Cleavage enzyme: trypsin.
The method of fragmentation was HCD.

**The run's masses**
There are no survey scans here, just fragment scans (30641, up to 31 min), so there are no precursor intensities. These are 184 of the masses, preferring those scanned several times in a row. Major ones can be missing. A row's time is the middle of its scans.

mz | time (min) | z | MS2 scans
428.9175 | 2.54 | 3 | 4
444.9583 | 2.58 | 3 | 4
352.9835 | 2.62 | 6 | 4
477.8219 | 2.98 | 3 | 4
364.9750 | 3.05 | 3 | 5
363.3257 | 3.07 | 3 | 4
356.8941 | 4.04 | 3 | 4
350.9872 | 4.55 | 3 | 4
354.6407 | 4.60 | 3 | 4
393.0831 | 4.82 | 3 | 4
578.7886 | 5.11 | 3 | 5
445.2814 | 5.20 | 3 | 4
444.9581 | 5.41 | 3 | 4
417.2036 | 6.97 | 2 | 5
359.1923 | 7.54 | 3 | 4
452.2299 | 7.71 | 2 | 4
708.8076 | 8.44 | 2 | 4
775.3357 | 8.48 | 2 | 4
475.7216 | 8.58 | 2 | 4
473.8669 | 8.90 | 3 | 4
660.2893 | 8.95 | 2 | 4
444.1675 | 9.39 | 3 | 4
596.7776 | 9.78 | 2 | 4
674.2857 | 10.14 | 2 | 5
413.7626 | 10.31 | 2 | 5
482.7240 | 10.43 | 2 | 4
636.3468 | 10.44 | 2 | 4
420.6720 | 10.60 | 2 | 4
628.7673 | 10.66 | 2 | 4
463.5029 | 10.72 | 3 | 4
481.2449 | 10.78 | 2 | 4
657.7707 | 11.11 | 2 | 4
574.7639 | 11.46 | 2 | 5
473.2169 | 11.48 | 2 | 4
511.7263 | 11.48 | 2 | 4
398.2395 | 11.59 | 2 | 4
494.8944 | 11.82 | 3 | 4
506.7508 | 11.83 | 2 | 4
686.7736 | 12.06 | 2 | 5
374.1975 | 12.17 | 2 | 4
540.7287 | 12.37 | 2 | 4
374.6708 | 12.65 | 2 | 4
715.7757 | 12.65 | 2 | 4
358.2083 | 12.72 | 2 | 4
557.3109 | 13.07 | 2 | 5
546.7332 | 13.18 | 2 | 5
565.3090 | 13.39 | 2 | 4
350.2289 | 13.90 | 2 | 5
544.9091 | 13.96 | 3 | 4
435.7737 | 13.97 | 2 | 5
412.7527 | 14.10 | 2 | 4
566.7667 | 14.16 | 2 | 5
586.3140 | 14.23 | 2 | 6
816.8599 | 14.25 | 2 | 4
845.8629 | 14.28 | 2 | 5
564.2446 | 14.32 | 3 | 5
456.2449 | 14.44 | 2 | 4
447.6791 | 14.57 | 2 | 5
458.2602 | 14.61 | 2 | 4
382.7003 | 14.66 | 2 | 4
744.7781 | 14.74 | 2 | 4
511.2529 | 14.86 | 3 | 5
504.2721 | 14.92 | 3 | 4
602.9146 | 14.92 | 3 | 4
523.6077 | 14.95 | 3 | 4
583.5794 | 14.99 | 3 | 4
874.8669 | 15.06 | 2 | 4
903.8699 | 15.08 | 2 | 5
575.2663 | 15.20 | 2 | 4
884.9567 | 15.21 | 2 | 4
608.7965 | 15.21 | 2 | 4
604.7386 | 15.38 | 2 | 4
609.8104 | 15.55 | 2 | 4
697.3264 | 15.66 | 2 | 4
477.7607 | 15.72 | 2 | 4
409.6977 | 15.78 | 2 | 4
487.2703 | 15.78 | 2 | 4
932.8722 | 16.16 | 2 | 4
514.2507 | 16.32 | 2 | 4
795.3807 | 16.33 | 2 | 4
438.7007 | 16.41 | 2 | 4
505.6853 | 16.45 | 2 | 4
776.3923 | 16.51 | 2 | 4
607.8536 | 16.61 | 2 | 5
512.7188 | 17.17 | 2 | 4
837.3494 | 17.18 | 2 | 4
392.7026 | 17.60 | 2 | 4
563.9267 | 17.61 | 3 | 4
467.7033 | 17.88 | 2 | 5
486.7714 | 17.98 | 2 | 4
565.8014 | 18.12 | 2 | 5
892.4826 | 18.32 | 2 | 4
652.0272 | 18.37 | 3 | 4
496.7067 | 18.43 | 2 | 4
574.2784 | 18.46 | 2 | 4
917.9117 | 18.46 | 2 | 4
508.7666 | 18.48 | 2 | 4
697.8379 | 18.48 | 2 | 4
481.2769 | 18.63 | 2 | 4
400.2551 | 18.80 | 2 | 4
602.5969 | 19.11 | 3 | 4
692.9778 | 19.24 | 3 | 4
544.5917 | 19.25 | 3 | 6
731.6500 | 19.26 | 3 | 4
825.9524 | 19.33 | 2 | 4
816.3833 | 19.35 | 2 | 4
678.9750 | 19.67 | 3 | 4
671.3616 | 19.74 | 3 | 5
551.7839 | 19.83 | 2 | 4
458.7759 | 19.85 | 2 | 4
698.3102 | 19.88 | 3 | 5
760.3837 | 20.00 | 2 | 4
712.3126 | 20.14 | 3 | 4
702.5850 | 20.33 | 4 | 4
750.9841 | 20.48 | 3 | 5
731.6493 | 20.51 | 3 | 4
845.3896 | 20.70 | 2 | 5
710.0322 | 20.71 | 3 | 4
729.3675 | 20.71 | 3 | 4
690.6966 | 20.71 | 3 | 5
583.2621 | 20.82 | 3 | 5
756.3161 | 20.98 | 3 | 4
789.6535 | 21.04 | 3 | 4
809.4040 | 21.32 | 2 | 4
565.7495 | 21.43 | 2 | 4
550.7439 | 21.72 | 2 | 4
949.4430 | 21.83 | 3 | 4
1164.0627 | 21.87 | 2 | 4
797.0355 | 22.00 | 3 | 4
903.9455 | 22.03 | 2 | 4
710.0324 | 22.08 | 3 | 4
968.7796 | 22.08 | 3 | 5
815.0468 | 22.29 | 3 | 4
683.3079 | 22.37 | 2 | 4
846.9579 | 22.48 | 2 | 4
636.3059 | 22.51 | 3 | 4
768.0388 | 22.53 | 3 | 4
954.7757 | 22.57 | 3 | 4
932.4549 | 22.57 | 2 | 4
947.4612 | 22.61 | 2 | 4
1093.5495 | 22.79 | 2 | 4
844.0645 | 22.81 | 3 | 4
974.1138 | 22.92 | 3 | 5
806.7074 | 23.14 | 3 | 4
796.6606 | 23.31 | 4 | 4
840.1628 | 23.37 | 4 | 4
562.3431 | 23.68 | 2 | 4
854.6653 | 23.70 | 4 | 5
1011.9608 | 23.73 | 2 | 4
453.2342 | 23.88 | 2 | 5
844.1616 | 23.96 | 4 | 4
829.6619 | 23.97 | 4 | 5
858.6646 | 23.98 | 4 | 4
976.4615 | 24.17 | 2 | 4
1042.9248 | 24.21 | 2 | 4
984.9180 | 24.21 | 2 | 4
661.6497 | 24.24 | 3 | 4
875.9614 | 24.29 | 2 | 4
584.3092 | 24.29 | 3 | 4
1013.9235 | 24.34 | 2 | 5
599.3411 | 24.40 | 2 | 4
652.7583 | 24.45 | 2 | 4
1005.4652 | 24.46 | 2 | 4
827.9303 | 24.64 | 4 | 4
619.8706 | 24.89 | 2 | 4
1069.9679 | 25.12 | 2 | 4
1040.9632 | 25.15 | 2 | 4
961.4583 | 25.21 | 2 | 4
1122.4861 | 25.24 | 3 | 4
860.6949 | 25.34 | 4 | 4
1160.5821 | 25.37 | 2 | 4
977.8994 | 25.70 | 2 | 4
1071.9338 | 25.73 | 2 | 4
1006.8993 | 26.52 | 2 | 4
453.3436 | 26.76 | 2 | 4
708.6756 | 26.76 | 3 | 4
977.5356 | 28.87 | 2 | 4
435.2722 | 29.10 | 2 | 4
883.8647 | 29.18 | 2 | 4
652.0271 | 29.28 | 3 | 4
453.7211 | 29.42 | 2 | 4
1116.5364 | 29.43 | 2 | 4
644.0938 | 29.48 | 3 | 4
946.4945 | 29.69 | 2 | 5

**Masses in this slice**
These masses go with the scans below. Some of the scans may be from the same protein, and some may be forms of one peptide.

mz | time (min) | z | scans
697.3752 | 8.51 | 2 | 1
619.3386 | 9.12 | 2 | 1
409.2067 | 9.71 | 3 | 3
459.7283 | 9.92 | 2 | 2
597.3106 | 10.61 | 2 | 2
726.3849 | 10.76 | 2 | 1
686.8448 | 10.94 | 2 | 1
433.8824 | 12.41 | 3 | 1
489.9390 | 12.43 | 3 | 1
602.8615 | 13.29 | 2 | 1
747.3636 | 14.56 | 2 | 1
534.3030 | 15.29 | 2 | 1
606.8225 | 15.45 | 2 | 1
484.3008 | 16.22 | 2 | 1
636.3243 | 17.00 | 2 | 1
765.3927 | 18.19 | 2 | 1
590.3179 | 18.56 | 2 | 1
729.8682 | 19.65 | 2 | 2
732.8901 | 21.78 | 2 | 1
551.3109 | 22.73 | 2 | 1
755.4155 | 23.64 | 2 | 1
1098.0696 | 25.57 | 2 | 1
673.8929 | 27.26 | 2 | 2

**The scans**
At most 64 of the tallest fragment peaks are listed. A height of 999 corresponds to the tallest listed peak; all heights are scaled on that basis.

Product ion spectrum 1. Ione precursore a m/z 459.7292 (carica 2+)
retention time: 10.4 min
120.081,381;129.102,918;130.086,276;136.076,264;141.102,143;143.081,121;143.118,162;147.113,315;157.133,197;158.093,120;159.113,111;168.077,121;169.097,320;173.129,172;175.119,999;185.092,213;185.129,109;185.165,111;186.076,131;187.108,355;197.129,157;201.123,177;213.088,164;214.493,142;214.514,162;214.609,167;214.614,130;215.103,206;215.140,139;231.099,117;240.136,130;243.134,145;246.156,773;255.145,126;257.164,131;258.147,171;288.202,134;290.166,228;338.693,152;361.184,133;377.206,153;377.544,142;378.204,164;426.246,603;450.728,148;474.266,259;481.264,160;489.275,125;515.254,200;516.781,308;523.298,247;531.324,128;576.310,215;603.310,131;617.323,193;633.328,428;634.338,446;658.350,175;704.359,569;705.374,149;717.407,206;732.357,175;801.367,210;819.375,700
Peak labels:
y1-NH3+	158.093
y1+	175.119
a2+	187.108
b2+	215.103
y2+	246.156
y3+	361.184
parent-H2O++	450.728
y4+	474.266
y5+	603.310
y6+	704.359
y7-H2O+	801.367
Likeliest peptide: VDTEIDAR (99%)

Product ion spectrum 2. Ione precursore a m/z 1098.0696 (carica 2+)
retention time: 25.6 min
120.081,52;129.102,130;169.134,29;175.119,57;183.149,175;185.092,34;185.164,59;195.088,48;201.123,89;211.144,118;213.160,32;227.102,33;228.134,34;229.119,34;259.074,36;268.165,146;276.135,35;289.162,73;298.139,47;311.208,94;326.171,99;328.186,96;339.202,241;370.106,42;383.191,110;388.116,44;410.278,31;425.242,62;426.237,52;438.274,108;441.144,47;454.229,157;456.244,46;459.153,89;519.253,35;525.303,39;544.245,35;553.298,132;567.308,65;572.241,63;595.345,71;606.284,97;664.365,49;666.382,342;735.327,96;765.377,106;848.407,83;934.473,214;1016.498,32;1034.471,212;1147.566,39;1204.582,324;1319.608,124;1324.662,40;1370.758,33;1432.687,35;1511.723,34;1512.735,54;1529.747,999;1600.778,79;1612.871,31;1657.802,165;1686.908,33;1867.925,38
Peak labels:
y1+	175.119
internal PL-CO	183.149
a2+	185.164
internal ID-CO	201.123
internal PL	211.144
b2+	213.160
internal GLG	228.134
internal ID	229.119
internal PLG	268.165
y2+	289.162
internal IDP	326.171
b3+	328.186
internal PLGA	339.202
internal DPLG	383.191
b4+	425.242
y4+	519.253
internal PIDGLG	553.298
b6+	595.345
y5+	606.284
b7+	666.382
y6+	735.327
y14++	765.377
y7+	848.407
y18++	934.473
y9+	1034.471
y10+	1147.566
y11+	1204.582
y12+	1319.608
y13+	1432.687
y14-H2O+	1511.723
y14-H2O+ 13C	1512.735
y14+	1529.747
y15+	1600.778
y16+	1657.802
y18+	1867.925
Likeliest peptide: VIDPLGAPIDGLGEIESTENR (90%)

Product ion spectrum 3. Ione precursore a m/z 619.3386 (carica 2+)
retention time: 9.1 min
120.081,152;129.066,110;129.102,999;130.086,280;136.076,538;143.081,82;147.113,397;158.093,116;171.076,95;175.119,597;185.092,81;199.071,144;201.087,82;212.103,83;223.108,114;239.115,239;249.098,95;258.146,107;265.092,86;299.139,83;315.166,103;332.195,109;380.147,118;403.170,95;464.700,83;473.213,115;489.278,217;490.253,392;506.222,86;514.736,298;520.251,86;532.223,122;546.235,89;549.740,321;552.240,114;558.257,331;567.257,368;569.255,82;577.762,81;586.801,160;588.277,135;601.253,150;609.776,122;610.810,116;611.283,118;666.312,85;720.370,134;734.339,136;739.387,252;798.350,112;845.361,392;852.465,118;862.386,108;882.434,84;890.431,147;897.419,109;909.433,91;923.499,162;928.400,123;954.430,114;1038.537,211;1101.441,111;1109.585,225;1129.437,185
Peak labels:
y1-NH3+	158.093
y1+	175.119
b3+	315.166
y6+	739.387
y7+	852.465
y8+	923.499
y9+	1038.537
y10+	1109.585
Likeliest peptide: KADAINAEHIR (99%)

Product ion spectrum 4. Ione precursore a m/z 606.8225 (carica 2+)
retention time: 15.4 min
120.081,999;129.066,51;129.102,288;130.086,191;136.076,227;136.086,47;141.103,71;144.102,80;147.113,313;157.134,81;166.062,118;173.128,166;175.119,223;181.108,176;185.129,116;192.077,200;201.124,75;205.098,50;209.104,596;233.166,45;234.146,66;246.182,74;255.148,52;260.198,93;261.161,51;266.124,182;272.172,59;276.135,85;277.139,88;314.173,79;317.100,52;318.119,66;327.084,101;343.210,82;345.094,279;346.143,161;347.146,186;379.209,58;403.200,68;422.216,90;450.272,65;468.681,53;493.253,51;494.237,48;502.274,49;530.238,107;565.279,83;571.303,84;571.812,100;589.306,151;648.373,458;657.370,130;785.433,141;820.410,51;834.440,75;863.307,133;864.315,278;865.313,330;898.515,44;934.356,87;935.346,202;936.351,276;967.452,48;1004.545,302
Peak labels:
Imm-F	120.081
y1-H2O+	129.102
y1-NH3+	130.086
y1+	147.113
a2+	181.108
b2+	209.104
y2+	246.182
b3+	266.124
b4+	379.209
internal PTGF	403.200
y4+	450.272
b6+	565.279
y11++	571.303
y6+	648.373
y8+	834.440
b10+	967.452
y10+	1004.545
Likeliest peptide: AHGLADPTGFVK (99%)

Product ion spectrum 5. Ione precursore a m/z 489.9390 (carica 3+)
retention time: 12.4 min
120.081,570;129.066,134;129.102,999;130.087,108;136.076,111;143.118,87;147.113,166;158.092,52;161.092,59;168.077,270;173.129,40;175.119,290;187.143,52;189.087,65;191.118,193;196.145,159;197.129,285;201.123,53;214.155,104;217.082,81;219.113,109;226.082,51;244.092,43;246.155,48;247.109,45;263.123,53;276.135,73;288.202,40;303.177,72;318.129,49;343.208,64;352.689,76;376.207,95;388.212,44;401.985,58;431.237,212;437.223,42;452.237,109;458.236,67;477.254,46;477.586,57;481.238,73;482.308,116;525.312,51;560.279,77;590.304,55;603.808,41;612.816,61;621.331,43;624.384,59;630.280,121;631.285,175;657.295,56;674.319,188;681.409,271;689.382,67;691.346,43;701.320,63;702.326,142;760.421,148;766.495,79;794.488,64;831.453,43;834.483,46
Peak labels:
b3++	158.092
y1+	175.119
y2+	246.155
y3+	303.177
y5+	431.237
b5+	525.312
y6+	560.279
b6+	624.384
y7-NH3+	657.295
y7+	674.319
b7+	681.409
a8+	766.495
b8+	794.488
Likeliest peptide: TGRPLVGINEGAGAR (99%)

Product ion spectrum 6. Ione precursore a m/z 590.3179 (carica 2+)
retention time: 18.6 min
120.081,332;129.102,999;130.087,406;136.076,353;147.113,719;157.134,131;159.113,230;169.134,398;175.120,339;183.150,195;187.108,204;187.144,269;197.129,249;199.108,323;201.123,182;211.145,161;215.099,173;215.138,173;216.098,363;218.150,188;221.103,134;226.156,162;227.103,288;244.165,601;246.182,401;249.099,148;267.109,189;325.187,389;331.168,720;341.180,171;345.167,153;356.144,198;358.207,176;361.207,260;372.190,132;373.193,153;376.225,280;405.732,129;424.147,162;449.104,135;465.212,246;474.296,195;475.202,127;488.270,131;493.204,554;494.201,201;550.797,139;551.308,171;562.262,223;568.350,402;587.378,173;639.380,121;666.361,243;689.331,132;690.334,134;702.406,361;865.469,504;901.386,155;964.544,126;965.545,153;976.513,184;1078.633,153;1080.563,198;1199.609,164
Peak labels:
y1-H2O+	129.102
y1-NH3+	130.087
Imm-Y	136.076
y1+	147.113
a2+	159.113
b2+	187.108
y2+	246.182
y3+	361.207
y4+	474.296
y5+	587.378
y6+	702.406
y7+	865.469
y8-NH3+	976.513
y9+	1080.563
Likeliest peptide: VSQYDIIDVK (99%)

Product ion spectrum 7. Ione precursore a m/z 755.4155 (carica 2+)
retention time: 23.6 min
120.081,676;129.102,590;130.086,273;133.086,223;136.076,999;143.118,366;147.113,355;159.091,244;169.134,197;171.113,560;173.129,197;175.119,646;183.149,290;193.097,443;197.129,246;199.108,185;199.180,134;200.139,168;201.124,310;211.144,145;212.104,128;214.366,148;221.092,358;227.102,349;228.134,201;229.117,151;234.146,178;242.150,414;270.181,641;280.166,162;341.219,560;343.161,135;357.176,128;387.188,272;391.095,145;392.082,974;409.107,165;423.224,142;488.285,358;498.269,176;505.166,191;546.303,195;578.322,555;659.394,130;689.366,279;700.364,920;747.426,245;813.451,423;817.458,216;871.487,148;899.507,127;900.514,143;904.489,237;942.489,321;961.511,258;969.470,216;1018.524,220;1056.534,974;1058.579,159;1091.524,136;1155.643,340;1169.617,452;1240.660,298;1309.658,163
Peak labels:
a2+	143.118
b2+	171.113
y1+	175.119
b3+	270.181
b4+	341.219
internal INE	357.176
y4+	488.285
y6+	700.364
y7+	813.451
y8+	942.489
y9+	1056.534
y10+	1169.617
y11+	1240.660
Likeliest peptide: GIVAINELPDLAER (99%)

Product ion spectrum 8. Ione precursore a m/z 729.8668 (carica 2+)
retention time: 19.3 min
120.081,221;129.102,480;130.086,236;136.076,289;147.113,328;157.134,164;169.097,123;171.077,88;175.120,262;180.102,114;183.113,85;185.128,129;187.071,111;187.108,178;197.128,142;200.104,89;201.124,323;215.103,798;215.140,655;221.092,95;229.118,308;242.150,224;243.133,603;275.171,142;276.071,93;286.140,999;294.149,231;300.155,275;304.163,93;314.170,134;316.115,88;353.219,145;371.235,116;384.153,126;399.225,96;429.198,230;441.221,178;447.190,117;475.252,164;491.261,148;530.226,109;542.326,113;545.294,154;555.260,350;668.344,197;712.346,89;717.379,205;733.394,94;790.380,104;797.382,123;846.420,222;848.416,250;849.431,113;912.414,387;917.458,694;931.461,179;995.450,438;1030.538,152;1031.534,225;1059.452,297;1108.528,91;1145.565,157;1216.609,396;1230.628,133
Peak labels:
y1-H2O+	129.102
y1-NH3+	130.086
y1+	147.113
y2-NH3+	201.124
a2+	215.140
b2+	243.133
y3+	275.171
internal ADI	300.155
b3+	314.170
internal EAD	316.115
b4+	429.198
y5+	475.252
y7+	717.379
y8+	846.420
y9+	917.458
y10+	1030.538
y11+	1145.565
y12+	1216.609
Likeliest peptide: LEADIAELEAEGAK (50%) / LEADLAELEAEGAK (50%)
I/L variants: identical fragment masses.
Looks chimeric with: VDALM(+15.99)DEINFM(+15.99)K (2+, m/z 729.34): b2+ 215.103, b3+ 286.140, y2+ 294.149, b4+ 399.225, y4+ 555.260, y5+ 668.344, y6+ 797.382, y7+ 912.414, y8+ 1059.452

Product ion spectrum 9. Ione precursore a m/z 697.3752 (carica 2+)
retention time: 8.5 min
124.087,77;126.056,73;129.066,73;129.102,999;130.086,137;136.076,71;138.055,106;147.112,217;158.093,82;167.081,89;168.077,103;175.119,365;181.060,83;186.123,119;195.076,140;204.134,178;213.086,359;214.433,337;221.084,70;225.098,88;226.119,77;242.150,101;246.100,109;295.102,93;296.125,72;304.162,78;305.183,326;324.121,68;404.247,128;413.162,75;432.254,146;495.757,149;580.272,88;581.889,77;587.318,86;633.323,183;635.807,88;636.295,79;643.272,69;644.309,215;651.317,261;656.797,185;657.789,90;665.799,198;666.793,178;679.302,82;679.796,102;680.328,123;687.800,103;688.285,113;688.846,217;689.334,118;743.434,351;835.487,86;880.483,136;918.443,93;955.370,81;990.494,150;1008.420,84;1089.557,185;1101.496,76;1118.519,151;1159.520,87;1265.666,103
Peak labels:
y1-H2O+	129.102
y1-NH3+	130.086
y1+	147.112
y2-H2O+	186.123
y2+	204.134
y3+	305.183
y4+	404.247
b9++	495.757
y12++	633.323
b6+	651.317
y7+	743.434
y8+	880.483
b9+	990.494
b10+	1089.557
y12+	1265.666
Likeliest peptide: KANAEHPIEVTGK (99%)

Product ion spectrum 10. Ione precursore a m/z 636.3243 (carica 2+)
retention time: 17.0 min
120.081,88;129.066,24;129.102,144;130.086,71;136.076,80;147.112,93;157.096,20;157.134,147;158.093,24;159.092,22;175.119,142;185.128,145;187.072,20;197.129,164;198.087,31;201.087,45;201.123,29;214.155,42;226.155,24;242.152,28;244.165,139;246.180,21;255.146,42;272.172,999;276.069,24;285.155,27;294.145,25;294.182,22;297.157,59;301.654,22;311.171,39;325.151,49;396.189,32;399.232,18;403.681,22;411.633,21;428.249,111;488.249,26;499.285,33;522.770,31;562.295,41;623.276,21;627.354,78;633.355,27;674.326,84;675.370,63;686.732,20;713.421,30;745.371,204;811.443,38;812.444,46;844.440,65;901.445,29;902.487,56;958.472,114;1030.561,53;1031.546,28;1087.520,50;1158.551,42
Peak labels:
internal GV-CO	129.102
internal GV	157.096
a2+	157.134
y1-NH3+	158.093
Imm-W	159.092
y1+	175.119
b2+	185.128
internal EG	187.072
internal AE	201.087
y2-NH3+	255.146
y2+	272.172
internal GGVA	285.155
y4+	488.249
y5+	674.326
y6+	745.371
y7+	844.440
y8+	901.445
y9+	958.472
y10+	1087.520
y11+	1158.551
Likeliest peptide: LAEGGVAWTDPR (99%)

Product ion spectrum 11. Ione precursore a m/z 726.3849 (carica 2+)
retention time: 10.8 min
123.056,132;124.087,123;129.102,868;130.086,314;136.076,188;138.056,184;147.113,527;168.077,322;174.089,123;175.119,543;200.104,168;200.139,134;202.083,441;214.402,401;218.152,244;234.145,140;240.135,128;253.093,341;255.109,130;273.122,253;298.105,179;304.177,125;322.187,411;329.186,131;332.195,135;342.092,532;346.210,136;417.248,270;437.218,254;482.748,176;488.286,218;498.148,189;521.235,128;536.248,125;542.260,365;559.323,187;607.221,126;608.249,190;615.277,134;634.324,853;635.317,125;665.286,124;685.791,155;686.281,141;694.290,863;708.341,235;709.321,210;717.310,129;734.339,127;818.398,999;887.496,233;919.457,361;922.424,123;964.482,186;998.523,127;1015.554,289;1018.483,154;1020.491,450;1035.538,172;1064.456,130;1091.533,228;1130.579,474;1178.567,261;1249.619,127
Peak labels:
y1-H2O+	129.102
y1-NH3+	130.086
y1+	147.113
y2-H2O+	200.139
y2+	218.152
b3-H2O+	304.177
b3+	322.187
y3-NH3+	329.186
y3+	346.210
y4+	417.248
b4+	437.218
b9++	482.748
y5+	488.286
y6+	559.323
y12++	634.324
y9+	887.496
b9+	964.482
y10-NH3+	998.523
y10+	1015.554
b10-NH3+	1018.483
b10+	1035.538
y11+	1130.579
y12-H2O+	1249.619
Likeliest peptide: ALHDQSLQAAAQAK (99%)

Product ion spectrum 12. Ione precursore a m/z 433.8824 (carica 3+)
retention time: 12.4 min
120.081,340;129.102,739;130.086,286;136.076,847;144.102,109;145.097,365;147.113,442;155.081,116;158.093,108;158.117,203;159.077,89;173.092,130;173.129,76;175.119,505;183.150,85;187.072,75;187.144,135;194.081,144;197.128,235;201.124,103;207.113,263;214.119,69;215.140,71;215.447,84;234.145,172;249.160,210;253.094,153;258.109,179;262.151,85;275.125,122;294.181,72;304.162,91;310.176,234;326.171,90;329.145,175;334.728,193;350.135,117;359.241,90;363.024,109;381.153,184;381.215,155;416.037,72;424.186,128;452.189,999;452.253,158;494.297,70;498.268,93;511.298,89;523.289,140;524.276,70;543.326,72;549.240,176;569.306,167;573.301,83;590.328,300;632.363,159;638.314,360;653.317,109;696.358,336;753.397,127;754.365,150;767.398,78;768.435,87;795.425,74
Peak labels:
y1-H2O+	129.102
y1-NH3+	130.086
Imm-Y	136.076
y1+	147.113
internal AAA	214.119
b2+	253.094
internal DAA	258.109
y5++	262.151
b6++	275.125
y2+	310.176
internal PID	326.171
internal DAAA	329.145
b4+	381.153
y3+	381.215
b5+	452.189
y4+	452.253
y5+	523.289
y11++	524.276
b6+	549.240
y6+	638.314
Likeliest peptide: DHAGAPIDAAAYK (99%)

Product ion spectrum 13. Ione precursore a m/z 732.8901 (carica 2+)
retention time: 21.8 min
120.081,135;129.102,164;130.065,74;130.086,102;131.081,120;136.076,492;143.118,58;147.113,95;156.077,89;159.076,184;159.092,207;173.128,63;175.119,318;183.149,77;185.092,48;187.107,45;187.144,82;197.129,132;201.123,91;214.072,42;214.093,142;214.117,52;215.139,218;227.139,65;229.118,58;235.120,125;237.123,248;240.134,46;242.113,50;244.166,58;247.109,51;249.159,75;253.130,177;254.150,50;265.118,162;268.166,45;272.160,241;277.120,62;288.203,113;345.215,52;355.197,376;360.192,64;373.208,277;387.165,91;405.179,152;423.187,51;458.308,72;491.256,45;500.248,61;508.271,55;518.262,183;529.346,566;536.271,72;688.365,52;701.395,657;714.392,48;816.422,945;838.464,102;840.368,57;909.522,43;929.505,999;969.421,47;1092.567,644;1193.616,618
Peak labels:
a2+	131.081
Imm-Y	136.076
b2+	159.076
y1+	175.119
internal IT-CO	187.144
internal IT-H2O	197.129
internal ID-CO	201.123
internal IT	215.139
internal ID	229.118
internal TY-CO	237.123
a3+	244.166
internal TY-H2O	247.109
b3-H2O+	254.150
internal TY	265.118
b3+	272.160
y2+	288.203
a4+	345.215
b4-H2O+	355.197
b4+	373.208
y4+	458.308
b5-H2O+	518.262
y5+	529.346
b5+	536.271
y7+	701.395
y8+	816.422
y9+	929.505
y10+	1092.567
y11+	1193.616
Likeliest peptide: SAITYIDGDAGILR (99%)

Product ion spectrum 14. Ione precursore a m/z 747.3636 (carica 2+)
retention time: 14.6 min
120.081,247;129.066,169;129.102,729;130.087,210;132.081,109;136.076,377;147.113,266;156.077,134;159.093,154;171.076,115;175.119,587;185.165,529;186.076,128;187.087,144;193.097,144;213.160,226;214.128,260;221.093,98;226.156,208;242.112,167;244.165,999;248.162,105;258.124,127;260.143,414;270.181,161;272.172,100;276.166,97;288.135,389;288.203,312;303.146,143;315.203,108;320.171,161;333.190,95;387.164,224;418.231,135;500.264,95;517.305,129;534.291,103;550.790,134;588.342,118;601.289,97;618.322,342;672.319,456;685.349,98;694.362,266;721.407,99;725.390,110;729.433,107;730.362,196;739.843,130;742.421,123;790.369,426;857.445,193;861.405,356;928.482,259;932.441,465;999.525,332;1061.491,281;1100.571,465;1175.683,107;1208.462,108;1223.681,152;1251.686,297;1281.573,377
Peak labels:
Imm-Y	136.076
y1+	175.119
a2+	185.165
b2+	213.160
b3+	270.181
y3+	333.190
y6-NH3+	601.289
y6+	618.322
y8+	790.369
y9+	861.405
y10+	932.441
y11+	1061.491
y13+	1281.573
Likeliest peptide: LVGYEAAGDGVETGR (99%)

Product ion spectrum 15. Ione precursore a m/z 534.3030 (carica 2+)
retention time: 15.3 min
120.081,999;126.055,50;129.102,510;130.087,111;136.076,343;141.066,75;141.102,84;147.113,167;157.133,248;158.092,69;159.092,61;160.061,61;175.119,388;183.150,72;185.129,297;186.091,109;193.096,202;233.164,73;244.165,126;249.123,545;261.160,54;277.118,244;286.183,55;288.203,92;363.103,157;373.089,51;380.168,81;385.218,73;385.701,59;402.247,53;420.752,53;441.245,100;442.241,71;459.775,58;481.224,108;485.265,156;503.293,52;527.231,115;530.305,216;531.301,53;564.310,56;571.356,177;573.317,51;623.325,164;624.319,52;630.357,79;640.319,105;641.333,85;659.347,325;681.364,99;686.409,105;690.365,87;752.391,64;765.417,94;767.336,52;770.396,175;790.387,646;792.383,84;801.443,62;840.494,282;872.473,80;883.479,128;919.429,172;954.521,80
Peak labels:
Imm-F	120.081
y1-H2O+	129.102
y1-NH3+	130.087
y1+	147.113
a2+	157.133
b2+	185.129
y2+	244.165
internal GNHA	380.168
y7++	385.701
y8++	442.241
y6+	623.325
y7+	770.396
y8+	883.479
y9+	954.521
Likeliest peptide: IALFGNHAPK (99%)
Looks chimeric with: FEMEQNLR (2+, m/z 533.75): y1+ 175.119, b2+ 277.118, y2+ 288.203, y3+ 402.247, y4+ 530.305, y5+ 659.347, y6+ 790.387, y7+ 919.429

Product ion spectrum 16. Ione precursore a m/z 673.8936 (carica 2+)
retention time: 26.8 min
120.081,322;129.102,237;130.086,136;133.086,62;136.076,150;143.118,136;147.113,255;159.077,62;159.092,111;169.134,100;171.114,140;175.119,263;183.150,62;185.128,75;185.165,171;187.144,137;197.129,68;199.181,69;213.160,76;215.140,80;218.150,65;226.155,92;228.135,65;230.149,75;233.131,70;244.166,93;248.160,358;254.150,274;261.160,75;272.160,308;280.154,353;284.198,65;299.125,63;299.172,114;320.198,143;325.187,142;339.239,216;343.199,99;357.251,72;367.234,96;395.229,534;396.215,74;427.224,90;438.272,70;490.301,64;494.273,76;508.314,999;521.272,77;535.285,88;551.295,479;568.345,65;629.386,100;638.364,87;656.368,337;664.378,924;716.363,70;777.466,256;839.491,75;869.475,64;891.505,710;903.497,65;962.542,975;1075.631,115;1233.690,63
Peak labels:
Imm-F	120.081
a2+	143.118
internal GT	159.077
b2+	171.114
y1+	175.119
internal IA	185.128
internal TI-CO	187.144
internal TI-H2O	197.129
internal TI	215.140
internal NI	228.135
a3+	244.166
b3-H2O+	254.150
b3+	272.160
internal IIG	284.198
internal IAN	299.172
internal GTIA	343.199
b4-H2O+	367.234
b5-H2O+	438.272
y4+	494.273
y5+	551.295
y6+	664.378
y7+	777.466
y8+	891.505
y9+	962.542
y10+	1075.631
y12+	1233.690
Likeliest peptide: LGTIANIIGATFR (99%)

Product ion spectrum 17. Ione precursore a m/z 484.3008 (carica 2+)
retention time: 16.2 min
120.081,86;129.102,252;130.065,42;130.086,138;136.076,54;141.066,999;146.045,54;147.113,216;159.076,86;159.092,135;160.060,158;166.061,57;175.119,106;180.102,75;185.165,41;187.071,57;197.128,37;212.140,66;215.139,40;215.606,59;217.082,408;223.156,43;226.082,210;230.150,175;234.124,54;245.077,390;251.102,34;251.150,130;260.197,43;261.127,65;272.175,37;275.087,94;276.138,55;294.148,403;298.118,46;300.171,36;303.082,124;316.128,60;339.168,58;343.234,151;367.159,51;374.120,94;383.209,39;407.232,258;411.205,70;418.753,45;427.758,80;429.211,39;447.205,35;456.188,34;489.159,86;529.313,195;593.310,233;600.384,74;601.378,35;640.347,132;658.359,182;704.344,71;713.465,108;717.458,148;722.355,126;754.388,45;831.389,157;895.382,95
Peak labels:
y1-H2O+	129.102
y1-NH3+	130.086
y1+	147.113
a2+	223.156
b2+	251.150
y2+	260.197
y8-H2O++	418.753
y8++	427.758
y7+	717.458
Likeliest peptide: LHSLGLSLK (90%)

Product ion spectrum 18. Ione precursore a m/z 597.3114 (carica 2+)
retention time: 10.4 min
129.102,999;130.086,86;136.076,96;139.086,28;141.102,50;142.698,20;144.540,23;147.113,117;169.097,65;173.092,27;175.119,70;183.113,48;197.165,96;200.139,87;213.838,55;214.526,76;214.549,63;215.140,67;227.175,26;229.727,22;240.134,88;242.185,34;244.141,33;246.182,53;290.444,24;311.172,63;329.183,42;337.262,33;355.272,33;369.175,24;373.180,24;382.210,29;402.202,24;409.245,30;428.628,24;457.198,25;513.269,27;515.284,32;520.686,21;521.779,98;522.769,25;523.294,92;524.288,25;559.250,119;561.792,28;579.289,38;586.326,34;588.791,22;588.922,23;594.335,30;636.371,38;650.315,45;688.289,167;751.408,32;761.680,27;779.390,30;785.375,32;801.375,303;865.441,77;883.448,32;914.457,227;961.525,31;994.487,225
Peak labels:
y1-H2O+	129.102
y1-NH3+	130.086
Imm-Y	136.076
y1+	147.113
b2-NH3+	183.113
b2+	200.139
y2+	246.182
b3-H2O+	311.172
b3+	329.183
y3+	409.245
y4+	523.294
y9++	561.792
y5+	636.371
b7+	785.375
y7+	865.441
y8+	994.487
Likeliest peptide: AKENDLNYVK (99%)

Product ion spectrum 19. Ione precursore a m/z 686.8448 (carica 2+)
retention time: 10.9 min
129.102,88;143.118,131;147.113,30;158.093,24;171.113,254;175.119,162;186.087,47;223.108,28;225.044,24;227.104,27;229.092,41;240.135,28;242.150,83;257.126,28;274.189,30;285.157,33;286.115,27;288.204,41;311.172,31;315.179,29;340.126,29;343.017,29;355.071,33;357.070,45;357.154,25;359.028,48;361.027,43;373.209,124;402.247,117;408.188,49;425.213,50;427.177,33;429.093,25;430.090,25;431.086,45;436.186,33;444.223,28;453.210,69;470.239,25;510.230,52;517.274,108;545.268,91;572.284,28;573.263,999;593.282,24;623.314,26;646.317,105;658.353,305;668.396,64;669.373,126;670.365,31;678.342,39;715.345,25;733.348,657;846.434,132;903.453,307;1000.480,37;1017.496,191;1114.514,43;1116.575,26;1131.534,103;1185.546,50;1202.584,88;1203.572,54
Peak labels:
a2+	143.118
y1-NH3+	158.093
b2+	171.113
y1+	175.119
internal AN	186.087
internal NN	229.092
b3+	242.150
internal AAN	257.126
y2+	274.189
internal NGI	285.157
internal NNG	286.115
internal ANNG	357.154
y3+	402.247
b5-NH3+	453.210
b5+	470.239
b6-NH3+	510.230
y4+	517.274
y11-NH3++	593.282
b7-NH3+	623.314
y5+	646.317
y6-H2O+	715.345
y6+	733.348
y7+	846.434
y8+	903.453
y9-NH3+	1000.480
y9+	1017.496
y10-NH3+	1114.514
y10+	1131.534
y11-NH3+	1185.546
y11+	1202.584
Likeliest peptide: VAANNGISEDQVR (99%)

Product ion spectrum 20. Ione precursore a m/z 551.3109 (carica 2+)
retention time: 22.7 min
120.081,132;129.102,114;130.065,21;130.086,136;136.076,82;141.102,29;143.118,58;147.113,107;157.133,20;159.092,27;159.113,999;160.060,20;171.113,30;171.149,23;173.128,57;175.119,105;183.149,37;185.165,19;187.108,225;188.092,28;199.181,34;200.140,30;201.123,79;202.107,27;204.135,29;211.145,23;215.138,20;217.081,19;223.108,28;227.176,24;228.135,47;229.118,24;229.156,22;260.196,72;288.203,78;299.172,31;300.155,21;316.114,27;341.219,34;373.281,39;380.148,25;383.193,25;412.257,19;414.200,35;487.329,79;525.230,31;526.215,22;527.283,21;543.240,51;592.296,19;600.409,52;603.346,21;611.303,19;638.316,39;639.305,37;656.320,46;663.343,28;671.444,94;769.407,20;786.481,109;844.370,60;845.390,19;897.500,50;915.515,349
Peak labels:
y1-H2O+	129.102
y1-NH3+	130.086
y1+	147.113
a2+	159.113
b2+	187.108
internal IL-CO	199.181
internal LN-CO	200.140
internal VE-CO	201.123
internal IL	227.176
internal LN	228.135
internal VE	229.118
y2+	260.196
internal ALN	299.172
internal DAL	300.155
internal EDA	316.114
internal LNI	341.219
y3+	373.281
internal ALNI	412.257
internal DALN	414.200
y4+	487.329
y5+	600.409
y6+	671.444
y8-H2O+	897.500
y8+	915.515
Likeliest peptide: SVEDALNILK (99%)

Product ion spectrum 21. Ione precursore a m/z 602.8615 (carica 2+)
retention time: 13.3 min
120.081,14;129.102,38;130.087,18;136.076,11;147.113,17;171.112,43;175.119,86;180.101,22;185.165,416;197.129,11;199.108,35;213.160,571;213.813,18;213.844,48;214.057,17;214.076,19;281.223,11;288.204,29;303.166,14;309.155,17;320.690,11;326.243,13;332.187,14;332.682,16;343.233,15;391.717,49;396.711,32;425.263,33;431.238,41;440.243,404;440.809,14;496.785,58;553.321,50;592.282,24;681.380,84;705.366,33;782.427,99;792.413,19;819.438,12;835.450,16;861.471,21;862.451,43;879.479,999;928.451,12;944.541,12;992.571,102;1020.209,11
Peak labels:
internal PT-CO	171.112
y1+	175.119
a2+	185.165
internal PT	199.108
b2+	213.160
y2+	288.204
b3+	326.243
y5-NH3++	332.682
y6++	391.717
y3+	425.263
y7-H2O++	431.238
y7++	440.243
y8++	496.785
y4+	553.321
internal PTQQH	592.282
y5+	681.380
internal PTQQHI	705.366
y6+	782.427
y7-H2O+	861.471
y7-NH3+	862.451
y7+	879.479
y8+	992.571
Likeliest peptide: VLIPTQQHIR (99%)

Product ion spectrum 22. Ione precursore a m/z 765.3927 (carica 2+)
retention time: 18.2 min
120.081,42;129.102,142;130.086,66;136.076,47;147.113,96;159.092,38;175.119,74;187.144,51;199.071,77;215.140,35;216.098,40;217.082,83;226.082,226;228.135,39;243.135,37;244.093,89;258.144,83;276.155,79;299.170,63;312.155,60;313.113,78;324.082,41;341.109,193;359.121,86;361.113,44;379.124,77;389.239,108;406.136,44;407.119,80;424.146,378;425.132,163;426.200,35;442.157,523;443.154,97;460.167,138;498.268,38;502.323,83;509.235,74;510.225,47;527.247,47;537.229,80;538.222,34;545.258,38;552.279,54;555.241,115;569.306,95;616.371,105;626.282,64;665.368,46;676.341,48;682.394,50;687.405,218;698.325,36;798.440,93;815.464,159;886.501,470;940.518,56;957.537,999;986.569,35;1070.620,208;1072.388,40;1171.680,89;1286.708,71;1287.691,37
Peak labels:
y1-H2O+	129.102
y1-NH3+	130.086
y1+	147.113
internal TI-CO	187.144
internal DT-H2O	199.071
internal TI	215.140
a2+	216.098
internal DT	217.082
b2-H2O+	226.082
internal NL	228.135
internal LE	243.135
b2+	244.093
y2-H2O+	258.144
y2+	276.155
internal ANL	299.170
b3-H2O+	341.109
b3+	359.121
y3+	389.239
b4-H2O+	442.157
b4+	460.167
y4+	502.323
b5-H2O+	555.241
y5+	616.371
b6-H2O+	626.282
y6+	687.405
y7-NH3+	798.440
y7+	815.464
y8+	886.501
y9-NH3+	940.518
y9+	957.537
y10+	1070.620
y11+	1171.680
y12+	1286.708
Likeliest peptide: ENDTIAAQANLLEK (99%)

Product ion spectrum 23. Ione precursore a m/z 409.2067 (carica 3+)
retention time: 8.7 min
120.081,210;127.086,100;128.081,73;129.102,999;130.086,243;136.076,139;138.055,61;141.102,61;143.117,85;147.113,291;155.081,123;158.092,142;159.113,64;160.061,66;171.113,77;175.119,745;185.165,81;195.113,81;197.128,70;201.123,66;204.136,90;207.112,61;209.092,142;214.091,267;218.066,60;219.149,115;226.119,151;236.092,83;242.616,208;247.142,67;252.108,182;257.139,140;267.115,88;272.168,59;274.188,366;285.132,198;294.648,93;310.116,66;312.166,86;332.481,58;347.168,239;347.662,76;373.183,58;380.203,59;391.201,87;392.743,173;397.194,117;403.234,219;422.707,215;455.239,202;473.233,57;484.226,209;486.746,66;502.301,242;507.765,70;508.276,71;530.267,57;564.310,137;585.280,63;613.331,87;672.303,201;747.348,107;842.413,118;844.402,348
Peak labels:
Imm-F	120.081
y1-NH3+	158.092
y1+	175.119
y4++	242.616
a2+	257.139
b2+	285.132
internal HGD	310.116
b6-H2O++	312.166
y3+	347.168
b4+	455.239
y4+	484.226
y5+	585.280
y6+	672.303
y8+	842.413
Likeliest peptide: HFVAVSTHGDR (99%)

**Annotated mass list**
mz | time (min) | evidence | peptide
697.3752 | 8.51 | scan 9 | KANAEHPIEVTGK
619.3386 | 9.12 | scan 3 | KADAINAEHIR
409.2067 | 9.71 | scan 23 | HFVAVSTHGDR
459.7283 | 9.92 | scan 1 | VDTEIDAR
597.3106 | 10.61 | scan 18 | AKENDLNYVK
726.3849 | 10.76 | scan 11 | ALHDQSLQAAAQAK
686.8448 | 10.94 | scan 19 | VAANNGISEDQVR
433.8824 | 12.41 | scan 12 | DHAGAPIDAAAYK
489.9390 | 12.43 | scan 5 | TGRPLVGINEGAGAR
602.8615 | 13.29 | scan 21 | VLIPTQQHIR
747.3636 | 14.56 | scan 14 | LVGYEAAGDGVETGR
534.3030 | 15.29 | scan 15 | IALFGNHAPK
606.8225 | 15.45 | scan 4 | AHGLADPTGFVK
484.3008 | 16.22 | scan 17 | LHSLGLSLK
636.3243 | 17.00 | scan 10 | LAEGGVAWTDPR
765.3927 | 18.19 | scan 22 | ENDTIAAQANLLEK
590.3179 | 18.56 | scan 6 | VSQYDIIDVK
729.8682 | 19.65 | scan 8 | LEADIAELEAEGAK (I or L uncertain)
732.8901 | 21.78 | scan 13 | SAITYIDGDAGILR
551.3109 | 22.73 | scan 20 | SVEDALNILK
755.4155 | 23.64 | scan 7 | GIVAINELPDLAER
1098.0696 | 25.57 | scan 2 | VIDPLGAPIDGLGEIESTENR
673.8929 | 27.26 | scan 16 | LGTIANIIGATFR